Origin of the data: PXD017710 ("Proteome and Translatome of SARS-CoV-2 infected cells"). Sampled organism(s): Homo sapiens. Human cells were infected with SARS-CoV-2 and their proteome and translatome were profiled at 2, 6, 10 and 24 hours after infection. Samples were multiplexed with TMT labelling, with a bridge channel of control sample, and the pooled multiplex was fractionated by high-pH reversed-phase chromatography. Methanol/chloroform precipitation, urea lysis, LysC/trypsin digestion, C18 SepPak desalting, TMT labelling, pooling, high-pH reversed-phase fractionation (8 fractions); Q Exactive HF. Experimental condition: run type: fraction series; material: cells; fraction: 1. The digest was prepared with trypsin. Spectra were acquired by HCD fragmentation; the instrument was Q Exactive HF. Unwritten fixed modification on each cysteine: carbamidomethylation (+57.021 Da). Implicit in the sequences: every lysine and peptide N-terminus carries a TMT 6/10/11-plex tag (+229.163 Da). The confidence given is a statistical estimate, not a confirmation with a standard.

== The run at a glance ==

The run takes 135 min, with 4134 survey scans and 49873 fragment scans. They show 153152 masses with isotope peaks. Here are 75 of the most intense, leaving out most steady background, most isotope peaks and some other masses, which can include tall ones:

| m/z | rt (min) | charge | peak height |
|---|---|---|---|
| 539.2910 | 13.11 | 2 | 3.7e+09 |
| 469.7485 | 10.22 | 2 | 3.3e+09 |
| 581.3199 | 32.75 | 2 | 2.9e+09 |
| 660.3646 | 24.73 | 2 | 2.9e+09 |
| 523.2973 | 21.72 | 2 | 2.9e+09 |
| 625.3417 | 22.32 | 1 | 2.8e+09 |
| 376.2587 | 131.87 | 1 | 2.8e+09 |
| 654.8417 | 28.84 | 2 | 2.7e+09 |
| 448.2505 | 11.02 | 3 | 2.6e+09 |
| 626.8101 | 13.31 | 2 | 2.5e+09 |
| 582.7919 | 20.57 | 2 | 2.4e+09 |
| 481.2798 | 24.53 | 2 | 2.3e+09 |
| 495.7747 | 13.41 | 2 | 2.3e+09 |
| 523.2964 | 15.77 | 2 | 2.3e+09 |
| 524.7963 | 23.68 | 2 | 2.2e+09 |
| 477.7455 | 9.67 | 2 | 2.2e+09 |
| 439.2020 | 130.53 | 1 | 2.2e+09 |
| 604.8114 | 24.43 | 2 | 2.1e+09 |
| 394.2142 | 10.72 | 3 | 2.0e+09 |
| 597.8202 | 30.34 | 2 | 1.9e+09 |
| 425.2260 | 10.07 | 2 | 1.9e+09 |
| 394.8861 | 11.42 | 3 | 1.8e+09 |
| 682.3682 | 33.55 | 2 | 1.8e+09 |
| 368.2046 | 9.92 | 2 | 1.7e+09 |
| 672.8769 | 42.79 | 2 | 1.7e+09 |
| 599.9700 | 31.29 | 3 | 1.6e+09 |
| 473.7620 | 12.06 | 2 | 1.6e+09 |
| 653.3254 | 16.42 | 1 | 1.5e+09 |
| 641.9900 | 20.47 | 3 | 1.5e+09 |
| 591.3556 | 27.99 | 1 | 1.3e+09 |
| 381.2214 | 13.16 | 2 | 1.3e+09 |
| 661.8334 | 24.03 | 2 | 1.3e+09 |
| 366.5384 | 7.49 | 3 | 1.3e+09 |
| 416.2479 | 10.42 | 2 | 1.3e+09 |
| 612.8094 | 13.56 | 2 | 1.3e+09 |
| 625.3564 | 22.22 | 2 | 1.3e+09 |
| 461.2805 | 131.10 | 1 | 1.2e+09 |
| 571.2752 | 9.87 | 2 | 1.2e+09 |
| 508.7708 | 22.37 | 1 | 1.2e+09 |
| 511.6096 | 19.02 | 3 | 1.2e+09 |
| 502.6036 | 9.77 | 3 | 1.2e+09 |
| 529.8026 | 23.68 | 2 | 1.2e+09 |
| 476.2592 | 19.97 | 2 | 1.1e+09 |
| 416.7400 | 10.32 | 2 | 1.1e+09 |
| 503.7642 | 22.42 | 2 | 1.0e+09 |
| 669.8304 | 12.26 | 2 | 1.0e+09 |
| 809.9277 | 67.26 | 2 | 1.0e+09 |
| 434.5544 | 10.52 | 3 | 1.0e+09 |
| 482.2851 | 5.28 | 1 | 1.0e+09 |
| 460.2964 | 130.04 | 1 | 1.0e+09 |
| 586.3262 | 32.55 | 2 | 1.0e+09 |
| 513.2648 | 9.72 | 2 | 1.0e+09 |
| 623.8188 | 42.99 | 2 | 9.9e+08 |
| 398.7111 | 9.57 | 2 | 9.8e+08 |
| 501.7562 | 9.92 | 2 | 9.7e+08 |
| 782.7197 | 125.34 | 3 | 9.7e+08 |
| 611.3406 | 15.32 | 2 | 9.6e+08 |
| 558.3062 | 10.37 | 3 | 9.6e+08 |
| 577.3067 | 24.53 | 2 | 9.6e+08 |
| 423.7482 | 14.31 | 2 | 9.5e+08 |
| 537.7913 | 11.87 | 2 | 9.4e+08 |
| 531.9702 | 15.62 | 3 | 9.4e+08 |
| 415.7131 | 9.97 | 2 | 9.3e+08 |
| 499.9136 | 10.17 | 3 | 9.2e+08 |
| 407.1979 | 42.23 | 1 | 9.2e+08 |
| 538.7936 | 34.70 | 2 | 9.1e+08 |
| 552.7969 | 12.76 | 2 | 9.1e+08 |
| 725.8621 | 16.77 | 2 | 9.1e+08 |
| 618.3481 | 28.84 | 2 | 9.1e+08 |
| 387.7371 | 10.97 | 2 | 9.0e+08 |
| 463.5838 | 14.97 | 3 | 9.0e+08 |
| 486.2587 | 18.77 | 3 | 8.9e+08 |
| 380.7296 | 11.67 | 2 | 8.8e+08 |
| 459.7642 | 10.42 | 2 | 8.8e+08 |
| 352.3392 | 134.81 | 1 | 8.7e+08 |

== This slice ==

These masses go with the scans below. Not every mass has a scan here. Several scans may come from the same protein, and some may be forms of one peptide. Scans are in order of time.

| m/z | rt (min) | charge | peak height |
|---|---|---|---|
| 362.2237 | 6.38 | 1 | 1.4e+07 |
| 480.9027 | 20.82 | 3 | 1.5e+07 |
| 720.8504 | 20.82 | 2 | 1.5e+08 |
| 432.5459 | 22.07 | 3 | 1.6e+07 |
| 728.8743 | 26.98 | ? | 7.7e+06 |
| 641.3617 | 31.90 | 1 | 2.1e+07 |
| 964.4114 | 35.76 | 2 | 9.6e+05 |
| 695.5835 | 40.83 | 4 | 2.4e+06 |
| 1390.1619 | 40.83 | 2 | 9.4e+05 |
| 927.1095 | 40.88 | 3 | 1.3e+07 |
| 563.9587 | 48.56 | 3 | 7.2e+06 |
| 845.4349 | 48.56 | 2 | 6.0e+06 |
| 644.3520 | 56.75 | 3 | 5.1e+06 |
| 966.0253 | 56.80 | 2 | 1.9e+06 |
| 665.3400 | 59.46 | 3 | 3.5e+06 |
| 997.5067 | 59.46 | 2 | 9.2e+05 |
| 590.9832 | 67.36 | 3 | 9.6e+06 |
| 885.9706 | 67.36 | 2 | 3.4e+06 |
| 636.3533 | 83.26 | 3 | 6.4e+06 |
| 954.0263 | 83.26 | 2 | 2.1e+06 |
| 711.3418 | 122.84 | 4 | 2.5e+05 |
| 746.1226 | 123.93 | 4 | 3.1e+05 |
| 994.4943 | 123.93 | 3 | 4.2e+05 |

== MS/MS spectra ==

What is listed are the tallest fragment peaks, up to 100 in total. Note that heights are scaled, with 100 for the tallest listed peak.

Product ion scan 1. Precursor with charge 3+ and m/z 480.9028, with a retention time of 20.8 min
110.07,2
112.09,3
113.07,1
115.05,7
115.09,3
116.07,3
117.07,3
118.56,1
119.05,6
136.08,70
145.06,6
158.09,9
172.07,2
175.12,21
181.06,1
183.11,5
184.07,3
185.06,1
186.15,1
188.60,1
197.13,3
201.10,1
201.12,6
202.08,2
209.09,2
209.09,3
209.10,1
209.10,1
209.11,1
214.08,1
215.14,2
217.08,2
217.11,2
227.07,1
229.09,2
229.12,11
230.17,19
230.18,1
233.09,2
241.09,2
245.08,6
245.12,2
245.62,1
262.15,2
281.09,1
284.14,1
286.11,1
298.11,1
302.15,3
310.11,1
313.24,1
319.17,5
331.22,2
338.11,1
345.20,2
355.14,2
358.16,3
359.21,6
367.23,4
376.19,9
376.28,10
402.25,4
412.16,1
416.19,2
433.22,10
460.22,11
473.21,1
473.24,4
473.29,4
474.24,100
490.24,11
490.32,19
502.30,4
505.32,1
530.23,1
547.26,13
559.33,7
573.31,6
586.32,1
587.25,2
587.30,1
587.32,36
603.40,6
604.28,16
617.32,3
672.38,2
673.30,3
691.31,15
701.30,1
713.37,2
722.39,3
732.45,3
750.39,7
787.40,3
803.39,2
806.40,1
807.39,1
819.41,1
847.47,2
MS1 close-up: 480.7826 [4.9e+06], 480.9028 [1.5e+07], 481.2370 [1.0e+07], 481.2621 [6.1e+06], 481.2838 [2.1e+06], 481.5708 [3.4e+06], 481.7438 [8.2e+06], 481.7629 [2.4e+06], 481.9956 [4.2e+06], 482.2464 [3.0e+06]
Best hit: EDIYSGGGGGGSR (high)
Labelled peaks: 175.12: y1+; 262.15: y2+; 319.17: y3+; 376.19: y4+; 188.60: y4++; 433.22: y5+; 217.11: y5++; 490.24: y6+; 245.62: y6++; 547.26: y7+; 604.28: y8+; 691.31: y9+; 359.21: b1+; 474.24: b2+; 587.32: b3+; 750.39: b4+; 158.09: y1-NH3+; 245.12: y2-NH3+; 302.15: y3-NH3+; 416.19: y5-NH3+; 473.21: y6-NH3+; 530.23: y7-NH3+; 587.25: y8-NH3+; 673.30: y9-H2O+; 819.41: b5-H2O+; 331.22: a1+; 559.33: a3+; 722.39: a4+; 115.05: int(GG); 117.07: int(SG-CO); 145.06: int(SG); 172.07: int(GGG); 184.07: int(SGG-H2O); 201.12: int(DI-CO); 202.08: int(SGG); 229.09: int(GGGG); 229.12: int(DI); 112.09: imm R-NH3; 136.08: imm Y; 230.17: tag ion

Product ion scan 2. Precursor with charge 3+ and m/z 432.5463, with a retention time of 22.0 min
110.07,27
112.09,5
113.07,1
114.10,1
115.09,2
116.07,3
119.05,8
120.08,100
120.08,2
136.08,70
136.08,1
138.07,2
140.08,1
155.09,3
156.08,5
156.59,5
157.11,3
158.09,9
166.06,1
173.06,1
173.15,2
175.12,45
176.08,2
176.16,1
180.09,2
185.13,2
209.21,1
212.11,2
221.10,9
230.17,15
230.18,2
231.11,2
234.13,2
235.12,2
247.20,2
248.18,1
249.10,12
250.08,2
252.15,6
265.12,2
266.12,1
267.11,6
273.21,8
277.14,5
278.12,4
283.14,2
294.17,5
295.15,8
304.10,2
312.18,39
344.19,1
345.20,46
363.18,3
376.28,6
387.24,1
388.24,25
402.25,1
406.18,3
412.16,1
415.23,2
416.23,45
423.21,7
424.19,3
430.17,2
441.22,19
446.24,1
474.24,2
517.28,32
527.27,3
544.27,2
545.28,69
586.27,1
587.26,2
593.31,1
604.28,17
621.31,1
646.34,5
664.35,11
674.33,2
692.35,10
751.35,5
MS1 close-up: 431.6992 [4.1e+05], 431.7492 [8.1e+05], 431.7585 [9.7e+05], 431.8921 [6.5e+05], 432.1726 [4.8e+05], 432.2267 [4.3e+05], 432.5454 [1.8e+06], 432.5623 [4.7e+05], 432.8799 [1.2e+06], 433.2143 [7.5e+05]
Best hit: DAEFYEHR (high)
Labelled peaks: 175.12: y1+; 312.18: y2+; 156.59: y2++; 441.22: y3+; 604.28: y4+; 751.35: y5+; 345.20: b1+; 416.23: b2+; 545.28: b3+; 692.35: b4+; 157.11: y1-H2O+; 158.09: y1-NH3+; 294.17: y2-H2O+; 295.15: y2-NH3+; 423.21: y3-H2O+; 424.19: y3-NH3+; 212.11: y3-H2O++; 586.27: y4-H2O+; 587.26: y4-NH3+; 527.27: b3-H2O+; 674.33: b4-H2O+; 388.24: a2+; 517.28: a3+; 664.35: a4+; 249.10: int(EH-H2O); 267.11: int(EH); 412.16: int(YEH-H2O); 430.17: int(YEH); 110.07: imm H; 112.09: imm R-NH3; 120.08: imm F; 136.08: imm Y; 230.17: tag ion

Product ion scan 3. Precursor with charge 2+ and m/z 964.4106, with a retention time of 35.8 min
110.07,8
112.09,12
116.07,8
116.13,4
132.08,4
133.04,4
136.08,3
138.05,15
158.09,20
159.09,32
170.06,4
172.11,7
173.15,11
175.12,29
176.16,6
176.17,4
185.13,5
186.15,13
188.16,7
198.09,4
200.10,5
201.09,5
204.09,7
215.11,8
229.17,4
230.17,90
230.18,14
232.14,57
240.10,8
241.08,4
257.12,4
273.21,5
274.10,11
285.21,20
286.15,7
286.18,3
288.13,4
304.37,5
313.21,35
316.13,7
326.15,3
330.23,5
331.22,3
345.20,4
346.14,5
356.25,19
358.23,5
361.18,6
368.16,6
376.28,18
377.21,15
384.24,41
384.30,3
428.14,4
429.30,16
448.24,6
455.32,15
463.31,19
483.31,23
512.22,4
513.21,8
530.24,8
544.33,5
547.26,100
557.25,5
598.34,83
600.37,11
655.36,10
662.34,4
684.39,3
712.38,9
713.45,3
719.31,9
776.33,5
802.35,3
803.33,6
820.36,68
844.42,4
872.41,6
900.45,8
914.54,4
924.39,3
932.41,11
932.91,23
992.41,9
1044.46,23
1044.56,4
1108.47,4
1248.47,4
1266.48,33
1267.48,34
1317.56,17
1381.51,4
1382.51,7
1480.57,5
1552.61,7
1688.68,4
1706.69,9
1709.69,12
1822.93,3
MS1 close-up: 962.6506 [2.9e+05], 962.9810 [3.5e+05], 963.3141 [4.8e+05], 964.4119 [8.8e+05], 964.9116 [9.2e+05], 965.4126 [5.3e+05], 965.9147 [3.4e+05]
Best hit: M[Oxidation]AVDGGCGDTGDWEGR (high)
Labelled peaks: 175.12: y1+; 232.14: y2+; 361.18: y3+; 547.26: y4+; 719.31: y6+; 820.36: y7+; 992.41: y9+; 1266.48: y12+; 1381.51: y13+; 1480.57: y14+; 377.21: b1+; 448.24: b2+; 662.34: b4+; 1108.47: b9+; 158.09: y1-NH3+; 215.11: y2-NH3+; 530.24: y4-NH3+; 802.35: y7-H2O+; 803.33: y7-NH3+; 1248.47: y12-H2O+; 384.24: b2-CH4SO+; 483.31: b3-CH4SO+; 598.34: b4-CH4SO+; 655.36: b5-CH4SO+; 712.38: b6-CH4SO+; 872.41: b7-CH4SO+; 1044.46: b9-CH4SO+; 1317.56: b12-CH4SO+; 932.41: prec-CH4SO++; 274.10: int(GDT); 112.09: imm R-NH3; 133.04: imm C(cam); 159.09: imm W; 230.17: tag ion; 932.91: prec-CH4SO++ isotope; 1267.48: y12+ isotope

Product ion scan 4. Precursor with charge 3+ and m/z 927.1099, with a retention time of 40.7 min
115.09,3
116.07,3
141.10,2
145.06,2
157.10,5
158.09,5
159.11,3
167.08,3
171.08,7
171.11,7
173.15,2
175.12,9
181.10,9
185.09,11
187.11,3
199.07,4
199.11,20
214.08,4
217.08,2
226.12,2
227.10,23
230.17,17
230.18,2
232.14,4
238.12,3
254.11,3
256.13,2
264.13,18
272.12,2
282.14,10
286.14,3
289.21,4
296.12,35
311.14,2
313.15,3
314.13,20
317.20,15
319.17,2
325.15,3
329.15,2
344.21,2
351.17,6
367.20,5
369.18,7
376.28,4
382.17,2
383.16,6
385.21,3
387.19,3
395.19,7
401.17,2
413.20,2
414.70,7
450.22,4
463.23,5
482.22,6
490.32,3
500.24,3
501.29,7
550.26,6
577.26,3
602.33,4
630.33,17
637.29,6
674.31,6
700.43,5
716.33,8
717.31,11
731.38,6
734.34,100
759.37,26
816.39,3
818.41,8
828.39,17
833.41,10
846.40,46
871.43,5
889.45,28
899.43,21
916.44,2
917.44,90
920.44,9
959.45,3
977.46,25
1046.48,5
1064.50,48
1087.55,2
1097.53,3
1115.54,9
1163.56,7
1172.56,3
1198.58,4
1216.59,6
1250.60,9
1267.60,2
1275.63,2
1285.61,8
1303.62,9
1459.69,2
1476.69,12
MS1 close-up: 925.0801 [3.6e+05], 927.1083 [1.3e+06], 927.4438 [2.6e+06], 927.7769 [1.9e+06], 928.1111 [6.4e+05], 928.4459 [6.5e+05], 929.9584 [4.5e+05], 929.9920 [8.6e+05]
Best hit: SPSEESAPTTSPESVSGSVPSSGSSGR (high)
Labelled peaks: 175.12: y1+; 232.14: y2+; 319.17: y3+; 463.23: y5+; 550.26: y6+; 637.29: y7+; 734.34: y8+; 833.41: y9+; 920.44: y10+; 977.46: y11+; 1064.50: y12+; 1163.56: y13+; 1250.60: y14+; 1476.69: y16+; 317.20: b1+; 501.29: b3+; 630.33: b4+; 759.37: b5+; 846.40: b6+; 917.44: b7+; 1115.54: b9+; 1216.59: b10+; 1303.62: b11+; 158.09: y1-NH3+; 716.33: y8-H2O+; 717.31: y8-NH3+; 816.39: y9-NH3+; 959.45: y11-H2O+; 1046.48: y12-H2O+; 828.39: b6-H2O+; 899.43: b7-H2O+; 1097.53: b9-H2O+; 1198.58: b10-H2O+; 1285.61: b11-H2O+; 289.21: a1+; 602.33: a4+; 731.38: a5+; 818.41: a6+; 889.45: a7+; 1087.55: a9+; 1275.63: a11+; 145.06: int(SG); 157.10: int(PS-CO); 159.11: int(SV-CO); 167.08: int(PS-H2O); 171.11: int(PT-CO); 181.10: int(PT-H2O); 185.09: int(PS); 187.11: int(SV); 199.07: int(SE-H2O); 199.11: int(PT); 217.08: int(SE); 227.10: int(PE); 238.12: int(SAP-H2O); 254.11: int(PSS-H2O); 256.13: int(SAP); 272.12: int(PSS); 286.14: int(TSP); 296.12: int(PSE-H2O); 314.13: int(PSE); 329.15: int(PSSG); 387.19: int(PTTS); 401.17: int(SPES); 413.20: int(PESV); 500.24: int(PESVS); 230.17: tag ion

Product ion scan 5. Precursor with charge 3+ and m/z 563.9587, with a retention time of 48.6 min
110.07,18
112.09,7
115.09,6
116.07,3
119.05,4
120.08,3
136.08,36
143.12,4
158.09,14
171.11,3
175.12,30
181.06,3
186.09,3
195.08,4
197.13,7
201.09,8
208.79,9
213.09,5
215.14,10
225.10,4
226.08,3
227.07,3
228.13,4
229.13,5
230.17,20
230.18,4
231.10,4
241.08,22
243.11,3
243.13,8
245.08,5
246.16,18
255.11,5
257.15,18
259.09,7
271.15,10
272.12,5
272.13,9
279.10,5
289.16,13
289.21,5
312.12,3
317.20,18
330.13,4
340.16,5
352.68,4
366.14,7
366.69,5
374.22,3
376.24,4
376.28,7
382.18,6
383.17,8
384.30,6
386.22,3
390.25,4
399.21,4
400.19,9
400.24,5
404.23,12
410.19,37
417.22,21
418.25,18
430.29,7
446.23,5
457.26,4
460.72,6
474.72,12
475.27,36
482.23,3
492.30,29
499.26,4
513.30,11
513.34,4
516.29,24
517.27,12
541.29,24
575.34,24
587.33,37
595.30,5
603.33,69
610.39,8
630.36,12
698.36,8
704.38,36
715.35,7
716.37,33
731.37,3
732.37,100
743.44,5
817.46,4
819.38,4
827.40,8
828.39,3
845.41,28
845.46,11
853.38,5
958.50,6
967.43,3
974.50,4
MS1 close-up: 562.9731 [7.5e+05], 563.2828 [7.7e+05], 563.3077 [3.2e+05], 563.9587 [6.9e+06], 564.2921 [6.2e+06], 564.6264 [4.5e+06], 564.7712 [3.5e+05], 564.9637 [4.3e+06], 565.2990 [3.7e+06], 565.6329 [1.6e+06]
Best hit: STGQELEEAVQNR (high)
Labelled peaks: 175.12: y1+; 289.16: y2+; 417.22: y3+; 516.29: y4+; 587.33: y5+; 716.37: y6+; 845.41: y7+; 958.50: y8+; 317.20: b1+; 418.25: b2+; 475.27: b3+; 603.33: b4+; 732.37: b5+; 845.46: b6+; 974.50: b7+; 158.09: y1-NH3+; 271.15: y2-H2O+; 272.13: y2-NH3+; 399.21: y3-H2O+; 400.19: y3-NH3+; 499.26: y4-NH3+; 698.36: y6-H2O+; 827.40: y7-H2O+; 828.39: y7-NH3+; 400.24: b2-H2O+; 457.26: b3-H2O+; 715.35: b5-NH3+; 289.21: a1+; 390.25: a2+; 575.34: a4+; 704.38: a5+; 817.46: a6+; 143.12: int(AV-CO); 171.11: int(AV); 186.09: int(GQ); 201.09: int(EA); 215.14: int(EL-CO); 228.13: int(VQ); 231.10: int(EE-CO); 241.08: int(EE-H2O); 243.11: int(QN); 243.13: int(EL); 259.09: int(EE); 312.12: int(EEA-H2O); 330.13: int(EEA); 112.09: imm R-NH3; 230.17: tag ion

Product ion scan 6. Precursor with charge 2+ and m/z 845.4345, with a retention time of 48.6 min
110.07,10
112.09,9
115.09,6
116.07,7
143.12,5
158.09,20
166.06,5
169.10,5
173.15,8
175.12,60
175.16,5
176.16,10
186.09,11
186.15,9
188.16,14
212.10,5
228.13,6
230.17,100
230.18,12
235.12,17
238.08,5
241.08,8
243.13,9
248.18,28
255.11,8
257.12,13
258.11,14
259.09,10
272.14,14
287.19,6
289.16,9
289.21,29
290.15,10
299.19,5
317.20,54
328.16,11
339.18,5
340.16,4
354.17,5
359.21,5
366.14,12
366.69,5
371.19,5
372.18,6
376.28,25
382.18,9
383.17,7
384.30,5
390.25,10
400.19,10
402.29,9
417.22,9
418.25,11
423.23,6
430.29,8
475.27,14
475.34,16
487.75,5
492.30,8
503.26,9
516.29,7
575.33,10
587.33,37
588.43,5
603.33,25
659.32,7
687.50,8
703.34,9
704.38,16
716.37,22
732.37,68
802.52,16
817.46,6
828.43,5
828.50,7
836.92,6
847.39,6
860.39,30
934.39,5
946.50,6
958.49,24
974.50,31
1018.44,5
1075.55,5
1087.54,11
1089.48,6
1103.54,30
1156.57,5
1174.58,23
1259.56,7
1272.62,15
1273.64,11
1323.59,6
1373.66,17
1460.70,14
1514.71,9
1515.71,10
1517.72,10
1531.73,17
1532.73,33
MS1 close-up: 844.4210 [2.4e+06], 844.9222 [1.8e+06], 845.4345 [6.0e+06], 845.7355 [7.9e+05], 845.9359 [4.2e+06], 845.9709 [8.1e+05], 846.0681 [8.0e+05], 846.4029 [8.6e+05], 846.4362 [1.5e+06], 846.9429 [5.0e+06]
The same neutral mass as scan 5, at another charge and at about the same time. Shared peaks include that scan's b7+, y1+, y2+, y3+, y4+, y5+, y6+ and y8+.
Best hit: STGQELEEAVQNR (high)
Labelled peaks: 175.12: y1+; 289.16: y2+; 417.22: y3+; 516.29: y4+; 587.33: y5+; 716.37: y6+; 958.49: y8+; 1087.54: y9+; 1272.62: y11+; 1373.66: y12+; 317.20: b1+; 418.25: b2+; 475.27: b3+; 603.33: b4+; 732.37: b5+; 974.50: b7+; 1103.54: b8+; 1174.58: b9+; 1273.64: b10+; 158.09: y1-NH3+; 272.14: y2-NH3+; 400.19: y3-NH3+; 828.43: b6-NH3+; 1156.57: b9-H2O+; 289.21: a1+; 390.25: a2+; 575.33: a4+; 704.38: a5+; 946.50: a7+; 1075.55: a8+; 836.92: prec-NH3++; 186.09: int(GQ); 228.13: int(VQ); 241.08: int(EE-H2O); 243.13: int(EL); 258.11: int(QE); 259.09: int(EE); 354.17: int(ELE-H2O); 371.19: int(QEL); 372.18: int(ELE); 112.09: imm R-NH3; 230.17: tag ion

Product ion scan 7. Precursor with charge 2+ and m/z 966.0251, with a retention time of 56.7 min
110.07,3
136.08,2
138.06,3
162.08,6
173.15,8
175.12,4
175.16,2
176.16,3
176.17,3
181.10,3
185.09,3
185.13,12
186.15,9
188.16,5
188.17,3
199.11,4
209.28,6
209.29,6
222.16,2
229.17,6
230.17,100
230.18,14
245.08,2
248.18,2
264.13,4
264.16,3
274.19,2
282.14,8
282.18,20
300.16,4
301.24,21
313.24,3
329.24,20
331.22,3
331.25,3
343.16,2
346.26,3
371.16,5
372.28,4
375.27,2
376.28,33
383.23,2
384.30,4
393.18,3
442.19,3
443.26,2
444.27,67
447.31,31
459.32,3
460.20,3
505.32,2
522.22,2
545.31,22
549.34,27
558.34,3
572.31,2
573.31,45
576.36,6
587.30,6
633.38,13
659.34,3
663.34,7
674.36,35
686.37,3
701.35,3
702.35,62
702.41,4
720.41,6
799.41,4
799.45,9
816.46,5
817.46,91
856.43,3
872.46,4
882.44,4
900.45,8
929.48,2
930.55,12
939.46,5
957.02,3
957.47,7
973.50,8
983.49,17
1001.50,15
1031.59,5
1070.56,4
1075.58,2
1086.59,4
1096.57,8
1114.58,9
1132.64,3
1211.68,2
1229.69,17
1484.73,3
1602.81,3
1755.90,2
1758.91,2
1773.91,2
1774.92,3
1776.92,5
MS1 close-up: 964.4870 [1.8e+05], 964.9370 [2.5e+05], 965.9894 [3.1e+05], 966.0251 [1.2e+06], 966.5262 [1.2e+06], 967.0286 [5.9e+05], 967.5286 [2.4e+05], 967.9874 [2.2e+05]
Best hit: VDEEPTTLPSGEAK (high)
Labelled peaks: 376.28: y1+; 447.31: y2+; 576.36: y3+; 633.38: y4+; 720.41: y5+; 817.46: y6+; 930.55: y7+; 1031.59: y8+; 1132.64: y9+; 1229.69: y10+; 1602.81: y13+; 329.24: b1+; 444.27: b2+; 573.31: b3+; 702.35: b4+; 799.41: b5+; 900.45: b6+; 1001.50: b7+; 1114.58: b8+; 1484.73: b12+; 558.34: y3-H2O+; 799.45: y6-H2O+; 1211.68: y10-H2O+; 882.44: b6-H2O+; 983.49: b7-H2O+; 1096.57: b8-H2O+; 301.24: a1+; 545.31: a3+; 674.36: a4+; 872.46: a6+; 973.50: a7+; 1086.59: a8+; 957.02: prec-H2O++; 181.10: int(PT-H2O); 185.09: int(PS); 199.11: int(PT); 245.08: int(DE); 282.14: int(PTT-H2O); 300.16: int(PTT); 371.16: int(PSGE); 442.19: int(PSGEA); 230.17: tag ion

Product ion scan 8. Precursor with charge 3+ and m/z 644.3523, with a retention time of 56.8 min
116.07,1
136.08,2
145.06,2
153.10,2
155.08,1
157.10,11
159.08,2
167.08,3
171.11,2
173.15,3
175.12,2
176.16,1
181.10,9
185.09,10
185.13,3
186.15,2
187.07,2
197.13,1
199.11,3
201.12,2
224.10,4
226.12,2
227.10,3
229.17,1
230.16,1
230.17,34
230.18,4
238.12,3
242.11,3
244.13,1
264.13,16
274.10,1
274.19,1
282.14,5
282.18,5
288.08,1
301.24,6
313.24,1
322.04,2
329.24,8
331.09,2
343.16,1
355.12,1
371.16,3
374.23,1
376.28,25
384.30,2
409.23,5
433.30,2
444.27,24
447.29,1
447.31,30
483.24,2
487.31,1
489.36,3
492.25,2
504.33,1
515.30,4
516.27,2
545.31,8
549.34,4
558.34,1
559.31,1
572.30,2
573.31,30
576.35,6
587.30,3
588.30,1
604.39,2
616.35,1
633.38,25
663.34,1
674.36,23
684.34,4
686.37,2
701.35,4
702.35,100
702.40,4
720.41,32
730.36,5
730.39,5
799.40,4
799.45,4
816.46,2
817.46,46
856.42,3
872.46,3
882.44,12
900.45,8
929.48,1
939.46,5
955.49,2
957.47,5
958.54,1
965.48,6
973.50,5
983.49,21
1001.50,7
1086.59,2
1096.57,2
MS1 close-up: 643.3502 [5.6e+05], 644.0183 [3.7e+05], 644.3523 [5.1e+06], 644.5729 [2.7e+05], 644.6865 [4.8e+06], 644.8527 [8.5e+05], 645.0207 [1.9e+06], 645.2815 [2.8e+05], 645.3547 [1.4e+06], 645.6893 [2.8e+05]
The same neutral mass as scan 7, in a different charge state and at about the same time. Recurring here: scan 7's b6+, b7+, y1+, y2+, y3+, y4+, y5+ and y6+.
Best hit: VDEEPTTLPSGEAK (high)
Labelled peaks: 376.28: y1+; 447.31: y2+; 576.35: y3+; 633.38: y4+; 720.41: y5+; 817.46: y6+; 409.23: y6++; 329.24: b1+; 444.27: b2+; 573.31: b3+; 702.35: b4+; 799.40: b5+; 900.45: b6+; 1001.50: b7+; 558.34: y3-H2O+; 616.35: y4-NH3+; 702.40: y5-H2O+; 799.45: y6-H2O+; 684.34: b4-H2O+; 882.44: b6-H2O+; 983.49: b7-H2O+; 1096.57: b8-H2O+; 301.24: a1+; 545.31: a3+; 674.36: a4+; 872.46: a6+; 973.50: a7+; 145.06: int(SG); 157.10: int(PS-CO); 159.08: int(GE-CO); 167.08: int(PS-H2O); 171.11: int(PT-CO); 181.10: int(PT-H2O); 185.09: int(PS); 187.07: int(GE); 199.11: int(PT); 224.10: int(PSG-H2O); 227.10: int(EP); 242.11: int(PSG); 274.10: int(SGE); 371.16: int(PSGE); 230.17: tag ion

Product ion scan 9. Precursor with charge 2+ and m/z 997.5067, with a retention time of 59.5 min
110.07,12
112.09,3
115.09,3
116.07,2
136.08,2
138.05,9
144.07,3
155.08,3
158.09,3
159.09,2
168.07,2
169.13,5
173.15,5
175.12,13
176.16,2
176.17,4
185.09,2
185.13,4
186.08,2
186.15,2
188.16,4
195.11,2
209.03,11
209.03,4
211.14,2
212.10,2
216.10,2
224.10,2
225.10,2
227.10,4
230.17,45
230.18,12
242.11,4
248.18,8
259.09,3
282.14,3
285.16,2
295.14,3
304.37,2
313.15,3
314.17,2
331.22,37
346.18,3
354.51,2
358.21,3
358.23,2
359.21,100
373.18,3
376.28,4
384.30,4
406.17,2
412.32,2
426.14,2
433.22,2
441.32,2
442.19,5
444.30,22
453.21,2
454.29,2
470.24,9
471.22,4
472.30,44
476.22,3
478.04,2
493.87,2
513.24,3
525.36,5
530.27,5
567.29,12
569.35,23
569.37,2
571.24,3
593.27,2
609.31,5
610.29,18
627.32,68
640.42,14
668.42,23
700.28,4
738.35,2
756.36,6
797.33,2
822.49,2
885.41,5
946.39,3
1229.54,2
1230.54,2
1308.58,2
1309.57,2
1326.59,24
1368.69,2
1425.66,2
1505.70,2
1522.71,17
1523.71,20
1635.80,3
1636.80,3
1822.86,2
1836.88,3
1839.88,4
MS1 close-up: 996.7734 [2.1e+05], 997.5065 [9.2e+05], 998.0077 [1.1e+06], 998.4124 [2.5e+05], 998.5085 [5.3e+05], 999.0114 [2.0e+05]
Best hit: ELPVPGSAEEEPPSGGGR (high)
Labelled peaks: 175.12: y1+; 346.18: y4+; 433.22: y5+; 530.27: y6+; 627.32: y7+; 756.36: y8+; 885.41: y9+; 1229.54: y13+; 1326.59: y14+; 1425.66: y15+; 1522.71: y16+; 1635.80: y17+; 359.21: b1+; 472.30: b2+; 569.35: b3+; 668.42: b4+; 822.49: b6+; 158.09: y1-NH3+; 513.24: y6-NH3+; 609.31: y7-H2O+; 610.29: y7-NH3+; 738.35: y8-H2O+; 1308.58: y14-H2O+; 1309.57: y14-NH3+; 454.29: b2-H2O+; 331.22: a1+; 444.30: a2+; 640.42: a4+; 155.08: int(PG); 185.09: int(PS); 195.11: int(PP); 211.14: int(LP); 216.10: int(GSA); 224.10: int(PGS-H2O); 227.10: int(EP); 242.11: int(PGS); 259.09: int(EE); 282.14: int(PPS); 313.15: int(PGSA); 442.19: int(PGSAE); 453.21: int(PPSGGG); 571.24: int(PGSAEE); 112.09: imm R-NH3; 230.17: tag ion; 1230.54: y13+ isotope; 1523.71: y16+ isotope; 1636.80: y17+ isotope

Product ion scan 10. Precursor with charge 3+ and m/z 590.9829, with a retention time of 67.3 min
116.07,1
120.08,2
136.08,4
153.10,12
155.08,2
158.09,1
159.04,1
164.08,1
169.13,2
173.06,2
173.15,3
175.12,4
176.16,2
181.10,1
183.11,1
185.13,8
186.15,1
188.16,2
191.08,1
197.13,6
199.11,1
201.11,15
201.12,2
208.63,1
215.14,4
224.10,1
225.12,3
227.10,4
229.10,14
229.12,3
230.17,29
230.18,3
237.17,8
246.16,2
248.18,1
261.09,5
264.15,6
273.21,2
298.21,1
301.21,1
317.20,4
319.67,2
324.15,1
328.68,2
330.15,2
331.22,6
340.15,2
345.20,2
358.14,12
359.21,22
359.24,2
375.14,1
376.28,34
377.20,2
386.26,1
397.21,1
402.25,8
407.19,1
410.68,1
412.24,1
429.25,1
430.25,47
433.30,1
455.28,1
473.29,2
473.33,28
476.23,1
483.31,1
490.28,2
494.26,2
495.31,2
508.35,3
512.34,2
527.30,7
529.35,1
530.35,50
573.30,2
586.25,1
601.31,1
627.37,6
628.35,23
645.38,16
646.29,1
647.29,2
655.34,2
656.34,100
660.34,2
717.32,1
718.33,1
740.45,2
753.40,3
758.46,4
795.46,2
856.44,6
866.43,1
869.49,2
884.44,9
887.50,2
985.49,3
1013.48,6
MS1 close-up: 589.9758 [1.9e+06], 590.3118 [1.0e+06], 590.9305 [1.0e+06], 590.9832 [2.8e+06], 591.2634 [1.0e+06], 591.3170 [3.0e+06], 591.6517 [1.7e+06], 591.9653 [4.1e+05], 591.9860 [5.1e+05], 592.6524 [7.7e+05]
Best hit: EAPEPMELDGPK (high)
Labelled peaks: 376.28: y1+; 473.33: y2+; 237.17: y2++; 530.35: y3+; 645.38: y4+; 758.46: y5+; 887.50: y6+; 359.21: b1+; 430.25: b2+; 527.30: b3+; 656.34: b4+; 753.40: b5+; 884.44: b6+; 1013.48: b7+; 512.34: y3-H2O+; 627.37: y4-H2O+; 628.35: y4-NH3+; 740.45: y5-H2O+; 869.49: y6-H2O+; 412.24: b2-H2O+; 866.43: b6-H2O+; 331.22: a1+; 402.25: a2+; 856.44: a6+; 985.49: a7+; 155.08: int(GP); 173.06: int(DG); 199.11: int(PE-CO); 201.11: int(PM-CO); 201.12: int(LD-CO); 227.10: int(PE); 229.10: int(PM); 229.12: int(LD); 261.09: int(ME); 324.15: int(PEP); 358.14: int(EPM); 586.25: int(PMELD); 230.17: tag ion

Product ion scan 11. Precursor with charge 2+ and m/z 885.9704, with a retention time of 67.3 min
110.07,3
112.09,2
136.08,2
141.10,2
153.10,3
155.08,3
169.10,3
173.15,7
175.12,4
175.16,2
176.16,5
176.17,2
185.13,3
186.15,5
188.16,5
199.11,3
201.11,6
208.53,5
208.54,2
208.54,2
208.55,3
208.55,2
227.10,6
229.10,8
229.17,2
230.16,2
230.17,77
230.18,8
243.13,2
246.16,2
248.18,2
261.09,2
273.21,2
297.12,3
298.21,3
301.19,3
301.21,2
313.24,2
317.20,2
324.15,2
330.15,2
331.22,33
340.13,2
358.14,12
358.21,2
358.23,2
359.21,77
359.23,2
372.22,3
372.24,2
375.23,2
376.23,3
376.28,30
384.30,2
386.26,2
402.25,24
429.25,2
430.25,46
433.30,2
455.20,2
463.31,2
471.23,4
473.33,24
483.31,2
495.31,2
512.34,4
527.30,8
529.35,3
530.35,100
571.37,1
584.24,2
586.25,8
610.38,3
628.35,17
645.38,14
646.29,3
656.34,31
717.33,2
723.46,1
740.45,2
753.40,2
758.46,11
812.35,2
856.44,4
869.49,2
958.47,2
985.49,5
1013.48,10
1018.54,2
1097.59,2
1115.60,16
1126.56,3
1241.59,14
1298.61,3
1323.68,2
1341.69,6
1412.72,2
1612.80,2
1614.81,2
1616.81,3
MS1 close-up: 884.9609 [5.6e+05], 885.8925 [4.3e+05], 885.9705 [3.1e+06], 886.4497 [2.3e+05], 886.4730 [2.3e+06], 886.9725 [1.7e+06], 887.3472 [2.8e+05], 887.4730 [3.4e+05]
The same neutral mass as scan 10, in a different charge state and at about the same time. The peaks in common include scan 10's b4+, b5+, b7+, y1+, y2+, y3+, y4+ and y5+.
Best hit: EAPEPMELDGPK (high)
Labelled peaks: 376.28: y1+; 473.33: y2+; 530.35: y3+; 645.38: y4+; 758.46: y5+; 1018.54: y7+; 1115.60: y8+; 1341.69: y10+; 1412.72: y11+; 359.21: b1+; 430.25: b2+; 527.30: b3+; 656.34: b4+; 753.40: b5+; 1013.48: b7+; 1126.56: b8+; 1241.59: b9+; 1298.61: b10+; 512.34: y3-H2O+; 628.35: y4-NH3+; 740.45: y5-H2O+; 869.49: y6-H2O+; 1097.59: y8-H2O+; 1323.68: y10-H2O+; 331.22: a1+; 402.25: a2+; 985.49: a7+; 141.10: int(AP-CO); 155.08: int(GP); 169.10: int(AP); 199.11: int(PE-CO); 201.11: int(PM-CO); 227.10: int(PE); 229.10: int(PM); 243.13: int(EL); 261.09: int(ME); 324.15: int(PEP); 340.13: int(EPM-H2O); 358.14: int(EPM); 455.20: int(PEPM); 471.23: int(PMEL); 584.24: int(PEPME); 586.25: int(PMELD); 230.17: tag ion

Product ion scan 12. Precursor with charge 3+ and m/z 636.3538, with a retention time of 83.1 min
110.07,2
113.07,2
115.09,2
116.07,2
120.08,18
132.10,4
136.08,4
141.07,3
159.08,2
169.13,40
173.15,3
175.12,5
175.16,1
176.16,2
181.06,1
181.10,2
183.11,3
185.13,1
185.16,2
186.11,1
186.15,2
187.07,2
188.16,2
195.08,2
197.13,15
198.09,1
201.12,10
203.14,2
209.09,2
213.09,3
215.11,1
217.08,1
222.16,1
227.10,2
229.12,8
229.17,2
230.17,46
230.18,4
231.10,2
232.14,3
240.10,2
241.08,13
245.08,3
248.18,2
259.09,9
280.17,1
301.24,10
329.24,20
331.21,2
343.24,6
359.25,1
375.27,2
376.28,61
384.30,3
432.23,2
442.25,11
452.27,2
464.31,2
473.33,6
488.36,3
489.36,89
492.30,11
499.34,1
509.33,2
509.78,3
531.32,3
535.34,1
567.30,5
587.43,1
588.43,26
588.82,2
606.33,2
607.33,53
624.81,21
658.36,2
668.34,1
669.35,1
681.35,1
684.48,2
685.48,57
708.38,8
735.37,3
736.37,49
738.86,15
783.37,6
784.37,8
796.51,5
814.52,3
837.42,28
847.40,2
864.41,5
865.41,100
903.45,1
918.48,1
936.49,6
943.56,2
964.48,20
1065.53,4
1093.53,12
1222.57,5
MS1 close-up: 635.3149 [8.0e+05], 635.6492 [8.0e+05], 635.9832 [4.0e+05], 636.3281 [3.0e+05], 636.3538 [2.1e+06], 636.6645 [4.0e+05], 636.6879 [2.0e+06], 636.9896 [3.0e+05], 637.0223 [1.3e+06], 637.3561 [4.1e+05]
Best hit: VYDEEVEEPVLK (high)
Labelled peaks: 376.28: y1+; 489.36: y2+; 588.43: y3+; 685.48: y4+; 343.24: y4++; 814.52: y5+; 943.56: y6+; 708.38: y10++; 329.24: b1+; 492.30: b2+; 607.33: b3+; 736.37: b4+; 865.41: b5+; 964.48: b6+; 1093.53: b7+; 1222.57: b8+; 359.25: y1-NH3+; 796.51: y5-H2O+; 847.40: b5-H2O+; 301.24: a1+; 464.31: a2+; 837.42: a5+; 936.49: a6+; 1065.53: a7+; 169.13: int(PV-CO); 197.13: int(PV); 201.12: int(EV-CO); 209.09: int(EP-H2O); 217.08: int(DE-CO); 227.10: int(EP); 229.12: int(EV); 231.10: int(EE-CO); 241.08: int(EE-H2O); 245.08: int(DE); 259.09: int(EE); 136.08: imm Y; 230.17: tag ion

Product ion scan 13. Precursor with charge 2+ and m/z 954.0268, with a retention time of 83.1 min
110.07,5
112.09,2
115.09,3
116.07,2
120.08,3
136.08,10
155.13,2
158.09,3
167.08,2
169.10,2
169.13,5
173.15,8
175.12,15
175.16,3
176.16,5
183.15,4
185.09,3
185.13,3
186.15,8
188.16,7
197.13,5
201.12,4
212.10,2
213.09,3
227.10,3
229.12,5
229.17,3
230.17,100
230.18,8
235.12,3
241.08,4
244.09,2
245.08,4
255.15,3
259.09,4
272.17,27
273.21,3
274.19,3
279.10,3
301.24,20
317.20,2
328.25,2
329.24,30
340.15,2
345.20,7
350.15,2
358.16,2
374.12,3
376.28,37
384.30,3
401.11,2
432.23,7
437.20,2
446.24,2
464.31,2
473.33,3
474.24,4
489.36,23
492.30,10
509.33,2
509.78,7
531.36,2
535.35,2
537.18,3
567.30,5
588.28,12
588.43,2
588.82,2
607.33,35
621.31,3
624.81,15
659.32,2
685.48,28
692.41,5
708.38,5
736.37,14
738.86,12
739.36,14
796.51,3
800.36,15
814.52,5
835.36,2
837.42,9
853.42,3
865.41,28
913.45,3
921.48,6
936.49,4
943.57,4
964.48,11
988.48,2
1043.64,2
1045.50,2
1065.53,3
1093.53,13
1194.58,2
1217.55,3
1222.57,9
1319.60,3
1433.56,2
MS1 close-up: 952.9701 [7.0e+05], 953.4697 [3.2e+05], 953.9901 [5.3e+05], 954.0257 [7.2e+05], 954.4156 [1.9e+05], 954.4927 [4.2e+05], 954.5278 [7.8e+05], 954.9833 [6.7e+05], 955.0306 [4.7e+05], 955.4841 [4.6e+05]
Same neutral mass as scan 12, in a different charge state and at about the same time. Recurring here: that scan's b8+, y1+, y2+, y3+, y4+, y5+, y6+ and y10++.
Best hit: VYDEEVEEPVLK (high)
Labelled peaks: 376.28: y1+; 489.36: y2+; 588.43: y3+; 685.48: y4+; 814.52: y5+; 943.57: y6+; 708.38: y10++; 329.24: b1+; 492.30: b2+; 607.33: b3+; 736.37: b4+; 865.41: b5+; 964.48: b6+; 1093.53: b7+; 1222.57: b8+; 796.51: y5-H2O+; 301.24: a1+; 464.31: a2+; 837.42: a5+; 936.49: a6+; 1065.53: a7+; 1194.58: a8+; 340.15: int(EEV-H2O); 358.16: int(EEV); 374.12: int(DEE); 537.18: int(YDEE); 136.08: imm Y; 230.17: tag ion
Apparently also in the isolation window: DENATLDGGDVLFTGR/2 at m/z 954.98, with 175.12: y1+; 474.24: b2+; 588.28: b3+; 659.32: b4+; 692.41: y6+; 921.48: y9+; 988.48: b7+; 1045.50: b8+; 1217.55: b10+

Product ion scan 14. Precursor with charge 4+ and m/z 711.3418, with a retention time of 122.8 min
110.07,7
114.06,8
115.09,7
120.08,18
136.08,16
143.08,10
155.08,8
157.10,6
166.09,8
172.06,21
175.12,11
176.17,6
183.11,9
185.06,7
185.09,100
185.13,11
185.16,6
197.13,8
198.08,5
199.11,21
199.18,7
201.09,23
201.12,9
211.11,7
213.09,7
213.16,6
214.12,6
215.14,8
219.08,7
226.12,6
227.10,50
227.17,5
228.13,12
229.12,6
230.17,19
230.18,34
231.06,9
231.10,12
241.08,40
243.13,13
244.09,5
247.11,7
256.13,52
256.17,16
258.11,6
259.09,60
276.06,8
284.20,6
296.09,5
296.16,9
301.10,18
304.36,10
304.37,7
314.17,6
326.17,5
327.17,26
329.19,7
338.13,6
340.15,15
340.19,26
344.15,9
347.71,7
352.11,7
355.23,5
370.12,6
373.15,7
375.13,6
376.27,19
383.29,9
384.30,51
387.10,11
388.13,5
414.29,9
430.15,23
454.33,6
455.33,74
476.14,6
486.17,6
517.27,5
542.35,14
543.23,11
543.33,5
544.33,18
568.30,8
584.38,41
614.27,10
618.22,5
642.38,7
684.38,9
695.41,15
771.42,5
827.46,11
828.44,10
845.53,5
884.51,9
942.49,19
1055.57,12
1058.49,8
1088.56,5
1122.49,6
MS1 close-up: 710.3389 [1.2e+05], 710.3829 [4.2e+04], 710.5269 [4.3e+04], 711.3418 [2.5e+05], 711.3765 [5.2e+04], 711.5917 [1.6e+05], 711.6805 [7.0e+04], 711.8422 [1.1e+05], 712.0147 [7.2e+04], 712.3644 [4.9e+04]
Best hit: unknown

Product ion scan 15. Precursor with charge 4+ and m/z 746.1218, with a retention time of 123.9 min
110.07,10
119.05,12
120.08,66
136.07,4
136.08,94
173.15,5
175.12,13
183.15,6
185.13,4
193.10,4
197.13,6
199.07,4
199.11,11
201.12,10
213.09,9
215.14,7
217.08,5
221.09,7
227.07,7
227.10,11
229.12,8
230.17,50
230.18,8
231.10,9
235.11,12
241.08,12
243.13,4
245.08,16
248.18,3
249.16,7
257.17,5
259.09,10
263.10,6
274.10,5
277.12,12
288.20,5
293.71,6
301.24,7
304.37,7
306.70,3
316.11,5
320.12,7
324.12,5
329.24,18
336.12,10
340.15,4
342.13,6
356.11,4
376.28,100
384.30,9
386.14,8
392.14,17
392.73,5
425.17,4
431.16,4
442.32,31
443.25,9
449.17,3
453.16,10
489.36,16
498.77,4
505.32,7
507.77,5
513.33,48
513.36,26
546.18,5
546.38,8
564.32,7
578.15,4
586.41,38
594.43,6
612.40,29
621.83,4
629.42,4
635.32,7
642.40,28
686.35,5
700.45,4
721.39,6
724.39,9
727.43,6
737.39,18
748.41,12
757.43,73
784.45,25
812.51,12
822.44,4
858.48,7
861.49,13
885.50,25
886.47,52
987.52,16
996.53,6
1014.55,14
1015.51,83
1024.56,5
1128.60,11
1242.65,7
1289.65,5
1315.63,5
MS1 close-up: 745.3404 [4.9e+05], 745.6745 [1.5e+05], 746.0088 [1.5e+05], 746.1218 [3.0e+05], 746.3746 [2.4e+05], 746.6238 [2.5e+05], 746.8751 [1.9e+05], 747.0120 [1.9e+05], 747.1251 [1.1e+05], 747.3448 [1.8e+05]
Best hit: VLAEDEELYGDFEDLETGDVHK (high)
Labelled peaks: 376.28: y1+; 513.33: y2+; 257.17: y2++; 612.40: y3+; 306.70: y3++; 727.43: y4+; 784.45: y5+; 392.73: y5++; 885.50: y6+; 443.25: y6++; 1014.55: y7+; 507.77: y7++; 564.32: y8++; 1242.65: y9+; 621.83: y9++; 686.35: y10++; 329.24: b1+; 442.32: b2+; 513.36: b3+; 642.40: b4+; 757.43: b5+; 886.47: b6+; 1015.51: b7+; 1128.60: b8+; 996.53: y7-H2O+; 498.77: y7-H2O++; 301.24: a1+; 858.48: a6+; 987.52: a7+; 185.13: int(LA); 193.10: int(YG-CO); 201.12: int(DL-CO); 213.09: int(ET-H2O); 215.14: int(EL-CO); 217.08: int(ED-CO); 221.09: int(YG); 227.07: int(ED-H2O); 229.12: int(DL); 231.10: int(ET); 235.11: int(DF-CO); 241.08: int(EE-H2O); 243.13: int(EL); 245.08: int(ED); 259.09: int(EE); 263.10: int(DF); 274.10: int(TGD); 277.12: int(FE); 316.11: int(AED); 320.12: int(GDF); 336.12: int(YGD); 392.14: int(DFE); 449.17: int(GDFE); 110.07: imm H; 120.08: imm F; 136.08: imm Y; 230.17: tag ion

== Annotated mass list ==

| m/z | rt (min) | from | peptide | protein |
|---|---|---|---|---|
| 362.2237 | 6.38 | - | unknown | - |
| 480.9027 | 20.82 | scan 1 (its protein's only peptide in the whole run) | EDIYSGGGGGGSR | HNRNPA0 (rests on one peptide) |
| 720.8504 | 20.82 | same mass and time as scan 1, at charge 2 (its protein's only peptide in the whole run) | EDIYSGGGGGGSR | HNRNPA0 (rests on one peptide) |
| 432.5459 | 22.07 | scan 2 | DAEFYEHR | PAPSS2 |
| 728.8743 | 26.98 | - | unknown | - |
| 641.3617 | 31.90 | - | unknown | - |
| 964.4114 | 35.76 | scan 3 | M[Oxidation]AVDGGCGDTGDWEGR | UBA3 |
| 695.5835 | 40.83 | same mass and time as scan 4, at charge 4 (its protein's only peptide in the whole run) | SPSEESAPTTSPESVSGSVPSSGSSGR | RAD23A (rests on one peptide) |
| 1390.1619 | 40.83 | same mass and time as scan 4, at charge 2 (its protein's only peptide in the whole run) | SPSEESAPTTSPESVSGSVPSSGSSGR | RAD23A (rests on one peptide) |
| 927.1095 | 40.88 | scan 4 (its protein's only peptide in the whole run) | SPSEESAPTTSPESVSGSVPSSGSSGR | RAD23A (rests on one peptide) |
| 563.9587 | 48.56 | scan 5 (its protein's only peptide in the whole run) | STGQELEEAVQNR | ANXA9 (rests on one peptide) |
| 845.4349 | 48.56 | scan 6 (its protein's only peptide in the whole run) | STGQELEEAVQNR | ANXA9 (rests on one peptide) |
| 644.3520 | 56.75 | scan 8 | VDEEPTTLPSGEAK | WASHC2A (or a close relative) |
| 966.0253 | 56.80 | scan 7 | VDEEPTTLPSGEAK | WASHC2A (or a close relative) |
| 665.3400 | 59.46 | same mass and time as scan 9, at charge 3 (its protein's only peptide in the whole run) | ELPVPGSAEEEPPSGGGR | GCFC2 (rests on one peptide) |
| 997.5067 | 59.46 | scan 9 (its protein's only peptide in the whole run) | ELPVPGSAEEEPPSGGGR | GCFC2 (rests on one peptide) |
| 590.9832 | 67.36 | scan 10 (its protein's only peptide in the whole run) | EAPEPMELDGPK | STAT1 (rests on one peptide) |
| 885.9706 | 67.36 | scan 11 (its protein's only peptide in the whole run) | EAPEPMELDGPK | STAT1 (rests on one peptide) |
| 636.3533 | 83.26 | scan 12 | VYDEEVEEPVLK | WASHC2A (or a close relative) |
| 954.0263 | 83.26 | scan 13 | VYDEEVEEPVLK | WASHC2A (or a close relative) |
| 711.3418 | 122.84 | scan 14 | unknown | - |
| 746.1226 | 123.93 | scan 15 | VLAEDEELYGDFEDLETGDVHK | BMS1 |
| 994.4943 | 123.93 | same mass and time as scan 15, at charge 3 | VLAEDEELYGDFEDLETGDVHK | BMS1 |

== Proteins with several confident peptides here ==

- Scans 7, 8, 12 and 13: 2 peptides of WASH complex subunit 2A (WASHC2A, Q641Q2). These scans cover residues 99-110 and 305-318 of its 1341 residues. Each could also come from a close relative.